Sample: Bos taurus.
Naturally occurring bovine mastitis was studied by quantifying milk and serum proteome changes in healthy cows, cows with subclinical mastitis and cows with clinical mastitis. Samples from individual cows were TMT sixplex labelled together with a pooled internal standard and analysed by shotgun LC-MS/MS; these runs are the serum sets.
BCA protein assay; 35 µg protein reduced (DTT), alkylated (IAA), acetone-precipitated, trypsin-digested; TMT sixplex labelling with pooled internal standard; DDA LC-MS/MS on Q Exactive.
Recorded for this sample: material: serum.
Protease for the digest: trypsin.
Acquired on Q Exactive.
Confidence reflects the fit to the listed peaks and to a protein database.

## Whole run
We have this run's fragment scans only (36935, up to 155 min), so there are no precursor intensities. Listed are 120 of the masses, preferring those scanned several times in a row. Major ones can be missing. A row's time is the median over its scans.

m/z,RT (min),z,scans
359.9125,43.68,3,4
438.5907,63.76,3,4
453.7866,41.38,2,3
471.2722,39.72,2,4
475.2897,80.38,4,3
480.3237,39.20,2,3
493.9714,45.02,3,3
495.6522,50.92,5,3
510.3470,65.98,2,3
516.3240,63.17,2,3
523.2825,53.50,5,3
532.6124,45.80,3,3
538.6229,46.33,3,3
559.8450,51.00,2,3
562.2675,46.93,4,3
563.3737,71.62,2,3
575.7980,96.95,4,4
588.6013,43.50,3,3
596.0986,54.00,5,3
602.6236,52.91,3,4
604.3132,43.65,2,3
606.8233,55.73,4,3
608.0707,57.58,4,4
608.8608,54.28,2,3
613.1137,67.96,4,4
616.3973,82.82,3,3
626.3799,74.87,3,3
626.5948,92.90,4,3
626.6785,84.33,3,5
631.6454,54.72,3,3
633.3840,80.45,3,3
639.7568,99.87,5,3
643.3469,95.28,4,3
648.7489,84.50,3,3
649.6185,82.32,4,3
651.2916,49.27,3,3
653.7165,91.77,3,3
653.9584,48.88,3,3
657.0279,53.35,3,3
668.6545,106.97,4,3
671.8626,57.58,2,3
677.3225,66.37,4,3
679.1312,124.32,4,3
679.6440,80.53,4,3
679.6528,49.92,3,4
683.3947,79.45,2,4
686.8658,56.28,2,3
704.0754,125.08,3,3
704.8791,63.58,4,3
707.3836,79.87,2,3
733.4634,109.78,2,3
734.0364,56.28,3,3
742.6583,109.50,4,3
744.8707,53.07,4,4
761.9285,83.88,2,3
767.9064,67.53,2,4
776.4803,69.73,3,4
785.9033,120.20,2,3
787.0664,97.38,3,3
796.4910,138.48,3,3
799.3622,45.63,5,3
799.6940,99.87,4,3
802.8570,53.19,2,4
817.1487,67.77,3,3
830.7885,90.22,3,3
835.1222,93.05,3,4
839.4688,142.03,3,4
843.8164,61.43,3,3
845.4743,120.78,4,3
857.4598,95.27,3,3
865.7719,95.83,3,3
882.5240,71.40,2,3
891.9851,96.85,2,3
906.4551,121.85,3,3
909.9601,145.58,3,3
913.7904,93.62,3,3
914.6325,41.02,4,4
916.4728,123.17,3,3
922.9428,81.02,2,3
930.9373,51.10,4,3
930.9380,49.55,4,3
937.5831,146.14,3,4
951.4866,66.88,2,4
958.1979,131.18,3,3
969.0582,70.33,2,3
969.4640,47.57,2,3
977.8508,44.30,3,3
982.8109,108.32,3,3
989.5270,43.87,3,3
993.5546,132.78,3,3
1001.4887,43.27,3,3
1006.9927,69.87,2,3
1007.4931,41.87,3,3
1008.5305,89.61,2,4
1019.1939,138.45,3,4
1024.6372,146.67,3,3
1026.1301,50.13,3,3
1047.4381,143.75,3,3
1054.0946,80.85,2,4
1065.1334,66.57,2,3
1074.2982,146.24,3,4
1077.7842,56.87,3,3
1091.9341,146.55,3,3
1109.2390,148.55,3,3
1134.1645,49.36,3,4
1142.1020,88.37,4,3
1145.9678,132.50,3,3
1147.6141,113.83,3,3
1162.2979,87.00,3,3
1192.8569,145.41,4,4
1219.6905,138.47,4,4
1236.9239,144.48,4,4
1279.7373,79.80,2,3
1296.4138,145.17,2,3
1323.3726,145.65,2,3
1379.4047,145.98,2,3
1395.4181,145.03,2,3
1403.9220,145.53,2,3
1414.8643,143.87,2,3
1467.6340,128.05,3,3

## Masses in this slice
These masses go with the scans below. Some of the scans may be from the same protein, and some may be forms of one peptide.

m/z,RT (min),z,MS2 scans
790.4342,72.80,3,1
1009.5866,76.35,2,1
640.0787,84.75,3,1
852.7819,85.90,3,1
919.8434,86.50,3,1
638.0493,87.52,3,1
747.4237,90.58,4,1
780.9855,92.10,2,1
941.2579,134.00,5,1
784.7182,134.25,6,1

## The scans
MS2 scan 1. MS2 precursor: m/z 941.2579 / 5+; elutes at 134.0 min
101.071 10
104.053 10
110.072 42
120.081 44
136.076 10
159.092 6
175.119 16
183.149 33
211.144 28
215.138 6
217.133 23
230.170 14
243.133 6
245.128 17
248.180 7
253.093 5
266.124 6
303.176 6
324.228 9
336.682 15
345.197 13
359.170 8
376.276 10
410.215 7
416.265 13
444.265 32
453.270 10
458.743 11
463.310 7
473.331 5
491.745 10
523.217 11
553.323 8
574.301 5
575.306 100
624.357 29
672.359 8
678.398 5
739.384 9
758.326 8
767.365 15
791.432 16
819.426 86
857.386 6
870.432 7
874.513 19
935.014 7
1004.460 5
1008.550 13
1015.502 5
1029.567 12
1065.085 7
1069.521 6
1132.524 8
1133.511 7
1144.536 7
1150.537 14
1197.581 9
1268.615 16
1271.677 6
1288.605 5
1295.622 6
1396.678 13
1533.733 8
Fragment matches: 175.119: y1 +R, 303.176: y2 +Q, 416.265: y3 +L, 553.323: y4 +H, 624.357: y5 +A, 739.384: y6 +D, 870.432: y7 +M, 1069.521: y9 +QA, 1197.581: y10 +Q, 1268.615: y11 +A, 1396.678: y12 +Q, 1533.733: y13 +H, 767.365: y13 2+, 1150.537: y19 2+, 1144.536: y28 3+, 345.197: b1 +[+229.1629]-N[+0.9840], 444.265: b2 +V, 575.306: b3 +M, 672.359: b4 +P, 819.426: b5 +F, 1029.567: b7 +PL, 791.432: a5, 183.149: internal PL-CO, 211.144: internal PL, 215.138: internal LE-CO, 217.133: internal PF-CO, 243.133: internal LE, 245.128: internal PF, 253.093: internal HD, 266.124: internal HQ, 324.228: internal PLL, 359.170: internal PFN, 453.270: internal PLLE, 523.217: internal PFYD, 758.326: internal PFNFHD, 101.071: imm(Q), 104.053: imm(M), 110.072: imm(H), 120.081: imm(F), 136.076: imm(Y), 230.170: cleaved tag
Likeliest peptide: [+229.1629]-N[+0.9840]VMPFPLLEPFNFHDVFQPFYDMIHQAQQAMDAHLQR, probability 0.99

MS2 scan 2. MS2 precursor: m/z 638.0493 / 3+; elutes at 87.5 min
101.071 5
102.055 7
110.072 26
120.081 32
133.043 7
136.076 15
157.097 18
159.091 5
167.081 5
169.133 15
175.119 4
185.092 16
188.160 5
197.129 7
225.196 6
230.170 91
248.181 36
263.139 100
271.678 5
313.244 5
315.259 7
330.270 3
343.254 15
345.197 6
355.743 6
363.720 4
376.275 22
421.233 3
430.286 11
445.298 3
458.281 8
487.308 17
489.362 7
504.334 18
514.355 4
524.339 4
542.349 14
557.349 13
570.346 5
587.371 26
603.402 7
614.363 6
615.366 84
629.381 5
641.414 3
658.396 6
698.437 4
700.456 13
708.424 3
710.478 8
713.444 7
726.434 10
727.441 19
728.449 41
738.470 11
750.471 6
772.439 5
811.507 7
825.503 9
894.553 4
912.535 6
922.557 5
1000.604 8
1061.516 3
Fragment matches: 263.139: y2 +PF, 1000.604: y7, 343.254: b1 +[+229.1629]-L, 430.286: b2 +S, 487.308: b3 +G, 615.366: b4 +Q, 728.449: b5 +L, 825.503: b6 +P, 912.535: b7 +S, 727.441: b10 2+ +PSK[+229.1629], 315.259: a1, 587.371: a4, 700.456: a5, 524.339: internal PSK[+229.1629]-H2O, 542.349: internal PSK[+229.1629], 629.381: internal SPSK[+229.1629], 641.414: internal SK[+229.1629]PV, 726.434: internal PSPSK[+229.1629], 738.470: internal PSK[+229.1629]PV, 101.071: imm(Q), 120.081: imm(F), 230.170: cleaved tag
Likeliest peptide: [+229.1629]-LSGQLPSPSK[+229.1629]PVPF, probability 0.99

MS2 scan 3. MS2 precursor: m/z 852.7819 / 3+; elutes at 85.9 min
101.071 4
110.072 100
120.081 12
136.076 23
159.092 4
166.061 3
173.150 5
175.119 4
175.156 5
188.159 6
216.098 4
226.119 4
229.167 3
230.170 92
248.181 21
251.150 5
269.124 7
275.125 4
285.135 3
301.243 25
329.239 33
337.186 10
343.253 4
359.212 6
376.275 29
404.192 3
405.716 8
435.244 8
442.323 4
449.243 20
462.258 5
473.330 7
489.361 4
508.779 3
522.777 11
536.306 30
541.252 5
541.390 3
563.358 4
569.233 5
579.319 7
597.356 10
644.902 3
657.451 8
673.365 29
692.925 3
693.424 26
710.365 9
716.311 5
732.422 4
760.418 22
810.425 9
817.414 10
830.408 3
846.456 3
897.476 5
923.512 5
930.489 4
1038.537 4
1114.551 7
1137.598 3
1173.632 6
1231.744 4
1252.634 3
Fragment matches: 376.275: y1 +K[+229.1629], 536.306: y2 +C[+57.0215], 673.365: y3 +H, 337.186: y3 2+, 810.425: y4 +H, 405.716: y4 2+, 923.512: y5 +L, 462.258: y5 2+, 1038.537: y6 +D, 1137.598: y7 +V, 1252.634: y8 +D, 1114.551: y16 2+, 329.239: b1 +[+229.1629]-V, 597.356: b4 +PGN, 760.418: b5 +Y, 897.476: b6 +H, 449.243: b6 2+, 522.777: b7 2+ +F, 579.319: b8 2+ +L, 710.365: b10 2+ +FD, 817.414: b12 2+ +VD, 301.243: a1, 732.422: a5, 251.150: internal LH, 269.124: internal PGN, 275.125: internal HH, 285.135: internal HF, 716.311: internal PGNYHF, 110.072: imm(H), 120.081: imm(F), 136.076: imm(Y), 230.170: cleaved tag
Likeliest peptide: [+229.1629]-VPGNYHFLFDVDLHHC[+57.0215]K[+229.1629], probability 0.99

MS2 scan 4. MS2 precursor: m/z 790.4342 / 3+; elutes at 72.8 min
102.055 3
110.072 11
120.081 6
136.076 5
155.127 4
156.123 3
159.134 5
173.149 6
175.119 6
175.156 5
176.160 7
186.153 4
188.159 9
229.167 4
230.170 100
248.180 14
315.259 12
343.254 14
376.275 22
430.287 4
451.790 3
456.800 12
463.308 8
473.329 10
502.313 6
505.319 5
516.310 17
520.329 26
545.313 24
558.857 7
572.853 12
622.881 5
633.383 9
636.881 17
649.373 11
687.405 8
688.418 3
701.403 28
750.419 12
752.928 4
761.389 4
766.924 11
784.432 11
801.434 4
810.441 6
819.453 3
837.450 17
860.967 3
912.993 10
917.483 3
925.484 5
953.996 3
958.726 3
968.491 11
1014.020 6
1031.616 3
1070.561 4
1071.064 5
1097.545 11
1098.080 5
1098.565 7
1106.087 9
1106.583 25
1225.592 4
Fragment matches: 376.275: y1 +K[+229.1629], 463.308: y2 +S, 520.329: y3 +G, 649.373: y4 +E, 750.419: y5 +T, 837.450: y6 +S, 968.491: y7 +M, 1225.592: y9 +QE, 912.993: y12 2+ +K[+229.1629]EL, 1014.020: y14 2+ +SD, 343.254: b1 +[+229.1629]-I, 430.287: b2 +S, 545.313: b3 +D, 451.790: b4 2+ +K[+229.1629], 1031.616: b5 +E, 516.310: b5 2+, 572.853: b6 2+ +L, 636.881: b7 2+ +Q, 701.403: b8 2+ +E, 766.924: b9 2+ +M, 810.441: b10 2+ +S, 860.967: b11 2+ +T, 925.484: b12 2+ +E, 953.996: b13 2+ +G, 502.313: y3-H2O, 801.434: b10-H2O 2+, 315.259: a1, 784.432: precursor-H2O 3+, 102.055: imm(E), 230.170: cleaved tag
Likeliest peptide: [+229.1629]-ISDK[+229.1629]ELQEMSTEGSK[+229.1629], probability 0.99

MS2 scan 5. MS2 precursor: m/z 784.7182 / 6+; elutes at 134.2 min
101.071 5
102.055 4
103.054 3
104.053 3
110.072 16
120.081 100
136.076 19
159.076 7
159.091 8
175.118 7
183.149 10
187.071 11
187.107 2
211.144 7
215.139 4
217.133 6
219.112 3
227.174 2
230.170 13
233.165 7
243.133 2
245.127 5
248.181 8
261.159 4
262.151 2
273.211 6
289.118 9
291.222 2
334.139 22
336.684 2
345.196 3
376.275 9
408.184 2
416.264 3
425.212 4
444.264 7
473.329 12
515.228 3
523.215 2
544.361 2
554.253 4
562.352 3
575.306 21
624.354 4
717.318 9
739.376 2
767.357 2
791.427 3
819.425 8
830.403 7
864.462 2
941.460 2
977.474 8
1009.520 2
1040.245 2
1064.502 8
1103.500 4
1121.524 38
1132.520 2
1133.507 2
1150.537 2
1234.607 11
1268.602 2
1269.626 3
Fragment matches: 175.118: y1 +R, 416.264: y3 +LQ, 624.354: y5 +AH, 739.376: y6 +D, 941.460: y8 +AM, 1268.602: y11 +AQQ, 1150.537: y19 2+, 345.196: b1 +[+229.1629]-N[+0.9840], 444.264: b2 +V, 575.306: b3 +M, 819.425: b5 +PF, 791.427: a5, 159.076: internal DA-CO, 183.149: internal PL-CO, 187.071: internal DA, 211.144: internal PL, 215.139: internal LE-CO, 217.133: internal PF-CO, 227.174: internal LL, 243.133: internal LE, 245.127: internal PF, 523.215: internal PFYD, 101.071: imm(Q), 102.055: imm(E), 104.053: imm(M), 110.072: imm(H), 120.081: imm(F), 136.076: imm(Y), 230.170: cleaved tag
Likeliest peptide: [+229.1629]-N[+0.9840]VMPFPLLEPFNFHDVFQPFYDMIHQAQQAMDAHLQR selected as M+1, probability 0.80

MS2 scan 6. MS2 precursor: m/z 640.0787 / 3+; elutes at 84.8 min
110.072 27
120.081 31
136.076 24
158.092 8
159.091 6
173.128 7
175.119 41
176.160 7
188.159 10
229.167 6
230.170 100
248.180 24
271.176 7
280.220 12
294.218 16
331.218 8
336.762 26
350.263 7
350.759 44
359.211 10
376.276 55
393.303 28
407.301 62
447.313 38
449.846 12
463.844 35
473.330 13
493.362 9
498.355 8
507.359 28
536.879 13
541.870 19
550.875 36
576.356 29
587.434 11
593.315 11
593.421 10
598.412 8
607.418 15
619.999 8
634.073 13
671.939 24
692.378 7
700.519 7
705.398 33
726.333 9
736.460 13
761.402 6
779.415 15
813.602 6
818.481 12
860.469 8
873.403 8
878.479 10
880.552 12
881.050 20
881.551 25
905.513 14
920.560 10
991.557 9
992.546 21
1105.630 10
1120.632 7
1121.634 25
Fragment matches: 376.276: y1 +K[+229.1629], 447.313: y2 +A, 576.356: y3 +E, 705.398: y4 +E, 818.481: y5 +L, 905.513: y6 +S, 992.546: y7 +S, 1105.630: y8 +L, 294.218: b1 2+ +[+229.1629]-K[+229.1629], 350.759: b2 2+ +L, 813.602: b3 +L, 407.301: b3 2+, 463.844: b4 2+ +L, 507.359: b5 2+ +S, 550.875: b6 2+ +S, 607.418: b7 2+ +L, 671.939: b8 2+ +E, 736.460: b9 2+ +E, 498.355: b5-H2O 2+, 541.870: b6-H2O 2+, 598.412: b7-H2O 2+, 634.073: precursor-H2O 3+, 230.170: cleaved tag
Likeliest peptide: [+229.1629]-K[+229.1629]LLLSSLEEAK[+229.1629], probability 0.99

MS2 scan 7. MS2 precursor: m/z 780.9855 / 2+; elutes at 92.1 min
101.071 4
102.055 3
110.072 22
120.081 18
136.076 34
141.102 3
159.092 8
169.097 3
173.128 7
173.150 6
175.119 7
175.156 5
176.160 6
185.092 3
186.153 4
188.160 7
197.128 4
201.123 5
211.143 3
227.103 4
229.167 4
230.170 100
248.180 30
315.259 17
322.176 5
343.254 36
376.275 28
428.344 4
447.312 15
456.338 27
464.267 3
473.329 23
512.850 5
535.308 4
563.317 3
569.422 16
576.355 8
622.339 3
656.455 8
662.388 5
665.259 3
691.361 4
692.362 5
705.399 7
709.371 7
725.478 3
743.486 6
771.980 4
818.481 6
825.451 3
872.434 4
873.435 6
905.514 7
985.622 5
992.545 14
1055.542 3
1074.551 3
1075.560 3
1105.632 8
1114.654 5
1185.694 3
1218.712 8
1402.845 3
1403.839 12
Against scan 6, this peptide measures about 357.26 Da lighter. The peaks in common include scan 6's y1, y2, y3, y4, y5, y6, y7 and y8. Shifted by that mass: that scan's b3 to 456.338 (b2 here).
Fragment matches: 376.275: y1 +K[+229.1629], 447.312: y2 +A, 576.355: y3 +E, 705.399: y4 +E, 818.481: y5 +L, 905.514: y6 +S, 992.545: y7 +S, 1105.632: y8 +L, 1218.712: y9 +L, 343.254: b1 +[+229.1629]-L, 456.338: b2 +L, 569.422: b3 +L, 656.455: b4 +S, 743.486: b5 +S, 985.622: b7 +LE, 1114.654: b8 +E, 1185.694: b9 +A, 725.478: b5-H2O, 315.259: a1, 428.344: a2, 771.980: precursor-H2O 2+, 102.055: imm(E), 230.170: cleaved tag
Likeliest peptide: [+229.1629]-LLLSSLEEAK[+229.1629], probability 0.99

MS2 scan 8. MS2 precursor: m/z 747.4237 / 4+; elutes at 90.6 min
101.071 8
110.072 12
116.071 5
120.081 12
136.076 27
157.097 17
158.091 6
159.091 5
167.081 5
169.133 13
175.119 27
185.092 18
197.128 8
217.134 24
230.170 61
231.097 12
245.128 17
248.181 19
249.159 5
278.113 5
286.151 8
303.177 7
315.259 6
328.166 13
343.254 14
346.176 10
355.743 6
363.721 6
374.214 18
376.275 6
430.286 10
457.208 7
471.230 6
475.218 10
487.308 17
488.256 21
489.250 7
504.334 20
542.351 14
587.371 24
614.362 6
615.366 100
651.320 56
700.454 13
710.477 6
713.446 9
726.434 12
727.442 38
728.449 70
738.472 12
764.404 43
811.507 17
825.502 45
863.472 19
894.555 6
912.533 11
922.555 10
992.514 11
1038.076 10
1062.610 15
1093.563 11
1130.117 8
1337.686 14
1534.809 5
Against scan 2, the neutral mass is about 1074.54 Da heavier. Recurring here: scan 2's b1, b2, b3, b4, b5, b6, b7 and b10 2+. Shifted by that mass: scan 2's y2 to 1337.686 (y11 here).
Fragment matches: 175.119: y1 +R, 303.177: y2 +Q, 374.214: y3 +A, 488.256: y4 +N, 651.320: y5 +Y, 764.404: y6 +L, 863.472: y7 +V, 992.514: y8 +E, 1093.563: y9 +T, 1337.686: y11 +PF, 1038.076: y16 2+, 1130.117: y18 2+ +PS, 343.254: b1 +[+229.1629]-L, 430.286: b2 +S, 487.308: b3 +G, 615.366: b4 +Q, 728.449: b5 +L, 825.502: b6 +P, 912.533: b7 +S, 727.442: b10 2+ +PSK[+229.1629], 1062.610: b16 2+, 158.091: y1-NH3, 286.151: y2-NH3, 471.230: y4-NH3, 315.259: a1, 587.371: a4, 700.454: a5, 157.097: internal PS-CO, 167.081: internal PS-H2O, 169.133: internal PV-CO, 185.092: internal PS, 197.128: internal PV, 217.134: internal PF-CO, 231.097: internal TE, 245.128: internal PF, 278.113: internal YN, 328.166: internal PFT-H2O, 346.176: internal PFT, 475.218: internal PFTE, 542.351: internal PSK[+229.1629], 726.434: internal PSPSK[+229.1629], 738.472: internal PSK[+229.1629]PV, 101.071: imm(Q), 120.081: imm(F), 136.076: imm(Y), 230.170: cleaved tag
Likeliest peptide: [+229.1629]-LSGQLPSPSK[+229.1629]PVPFTEVLYNAQR, probability 0.99

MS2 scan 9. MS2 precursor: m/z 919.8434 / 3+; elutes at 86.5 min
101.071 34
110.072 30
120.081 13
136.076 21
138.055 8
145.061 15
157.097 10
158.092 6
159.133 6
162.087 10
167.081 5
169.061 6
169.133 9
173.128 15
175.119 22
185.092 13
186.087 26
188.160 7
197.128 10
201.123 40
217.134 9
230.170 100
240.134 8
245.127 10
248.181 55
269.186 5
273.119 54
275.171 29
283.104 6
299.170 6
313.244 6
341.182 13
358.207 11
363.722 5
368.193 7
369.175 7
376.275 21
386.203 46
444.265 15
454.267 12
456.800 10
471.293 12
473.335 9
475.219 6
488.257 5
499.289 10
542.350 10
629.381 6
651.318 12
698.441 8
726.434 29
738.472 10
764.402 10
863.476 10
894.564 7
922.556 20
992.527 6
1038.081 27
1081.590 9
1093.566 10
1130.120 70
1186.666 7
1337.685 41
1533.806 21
Relative to scan 8, the neutral mass is about 229.16 Da lighter. Shared peaks include that scan's y5, y6, y7, y8, y9, y11, y16 2+ and y18 2+. Shifted by that mass: scan 8's b2 to 201.123, b4 to 386.203, b5 to 499.289.
Fragment matches: 175.119: y1 +R, 488.257: y4 +NAQ, 651.318: y5 +Y, 764.402: y6 +L, 863.476: y7 +V, 992.527: y8 +E, 1093.566: y9 +T, 1337.685: y11 +PF, 1533.806: y13 +PV, 1038.081: y16 2+ +PSK[+229.1629], 1081.590: y17 2+ +S, 1130.120: y18 2+ +P, 1186.666: y19 2+ +L, 201.123: b2 +LS, 386.203: b4 +GQ, 499.289: b5 +L, 158.092: y1-NH3, 240.134: b3-H2O, 368.193: b4-H2O, 369.175: b4-NH3, 173.128: a2, 358.207: a4, 471.293: a5, 273.119: internal SGQ, 299.170: internal GQL, 475.219: internal PFTE, 542.350: internal PSK[+229.1629], 629.381: internal SPSK[+229.1629], 726.434: internal PSPSK[+229.1629], 738.472: internal PSK[+229.1629]PV, 101.071: imm(Q), 120.081: imm(F), 136.076: imm(Y), 230.170: cleaved tag
Likeliest peptide: LSGQLPSPSK[+229.1629]PVPFTEVLYNAQR, probability 0.99

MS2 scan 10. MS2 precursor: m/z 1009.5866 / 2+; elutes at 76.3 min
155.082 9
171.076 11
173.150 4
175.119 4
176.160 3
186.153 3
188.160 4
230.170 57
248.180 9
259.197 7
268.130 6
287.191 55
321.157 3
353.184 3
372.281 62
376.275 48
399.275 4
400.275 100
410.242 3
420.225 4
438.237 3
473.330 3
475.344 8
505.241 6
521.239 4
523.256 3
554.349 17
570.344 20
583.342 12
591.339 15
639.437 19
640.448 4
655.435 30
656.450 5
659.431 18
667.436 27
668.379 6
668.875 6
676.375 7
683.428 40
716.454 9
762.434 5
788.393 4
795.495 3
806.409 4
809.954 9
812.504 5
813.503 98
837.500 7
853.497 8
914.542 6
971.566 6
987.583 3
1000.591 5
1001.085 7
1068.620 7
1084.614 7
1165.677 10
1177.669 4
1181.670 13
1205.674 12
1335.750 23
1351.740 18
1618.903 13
Fragment matches: 376.275: y1 +K[+229.1629], 475.344: y2 +V, 659.431: y4 +PS, 716.454: y5 +G, 813.503: y6 +P, 914.542: y7 +T, 971.566: y8 +G, 1084.614: y9 +P[+15.9949], 1181.670: y10 +P, 591.339: y10 2+, 1335.750: y12 +PG, 668.379: y12 2+, 1618.903: y15 +P[+15.9949]GL, 809.954: y15 2+, 287.191: b1 +[+229.1629]-G, 400.275: b2 +I, 570.344: b4 +P[+15.9949]G, 683.428: b5 +L, 837.500: b7 +PG, 1205.674: b11, 795.495: y6-H2O, 259.197: a1, 372.281: a2, 655.435: a5, 1177.669: a11, 1000.591: precursor-H2O 2+, 1001.085: precursor-NH3 2+, 155.082: internal PG, 171.076: internal P[+15.9949]G, 268.130: internal GPP[+15.9949], 353.184: internal TPGP, 438.237: internal P[+15.9949]GLPG, 230.170: cleaved tag, 668.875: y12 2+ 13C
Likeliest peptide: [+229.1629]-GIP[+15.9949]GLPGPP[+15.9949]GTPGPSVK[+229.1629], probability 0.35; [+229.1629]-GIP[+15.9949]GLP[+15.9949]GPPGTPGPSVK[+229.1629], probability 0.30; [+229.1629]-GIPGLP[+15.9949]GPP[+15.9949]GTPGPSVK[+229.1629], probability 0.10

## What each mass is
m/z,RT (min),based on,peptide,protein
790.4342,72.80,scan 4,[+229.1629]-ISDK[+229.1629]ELQEMSTEGSK[+229.1629],CLU
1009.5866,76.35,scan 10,[+229.1629]-GIP[+15.9949]GLPGPP[+15.9949]GTPGPSVK[+229.1629] (only a guess),"Protein HP-20 homolog (Q2KIT0), if the peptide is right"
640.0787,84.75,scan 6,[+229.1629]-K[+229.1629]LLLSSLEEAK[+229.1629],CLU
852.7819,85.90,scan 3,[+229.1629]-VPGNYHFLFDVDLHHC[+57.0215]K[+229.1629],Protein HP-20 homolog (Q2KIT0)
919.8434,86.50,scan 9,LSGQLPSPSK[+229.1629]PVPFTEVLYNAQR,Protein HP-20 homolog (Q2KIT0)
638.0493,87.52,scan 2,[+229.1629]-LSGQLPSPSK[+229.1629]PVPF,Protein HP-20 homolog (Q2KIT0)
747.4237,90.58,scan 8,[+229.1629]-LSGQLPSPSK[+229.1629]PVPFTEVLYNAQR,Protein HP-20 homolog (Q2KIT0)
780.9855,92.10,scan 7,[+229.1629]-LLLSSLEEAK[+229.1629],CLU
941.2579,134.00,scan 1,[+229.1629]-N[+0.9840]VMPFPLLEPFNFHDVFQPFYDMIHQAQQAMDAHLQR,CLU
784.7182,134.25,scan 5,[+229.1629]-N[+0.9840]VMPFPLLEPFNFHDVFQPFYDMIHQAQQAMDAHLQR selected as M+1 (uncertain),"CLU, if the peptide is right"

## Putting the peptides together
- Scans 1, 4, 6 and 7: 4 peptides of Clusterin (CLU, P17697). These scans cover residues 20-34, 62-72 and 222-258 of its 439 residues. Scan 5 may belong here too.
- Scans 2, 3, 8 and 9: 3 peptides of Protein HP-20 homolog (Q2KIT0). These scans cover residues 75-97 and 110-126 of its 191 residues. Scan 10 may belong here too.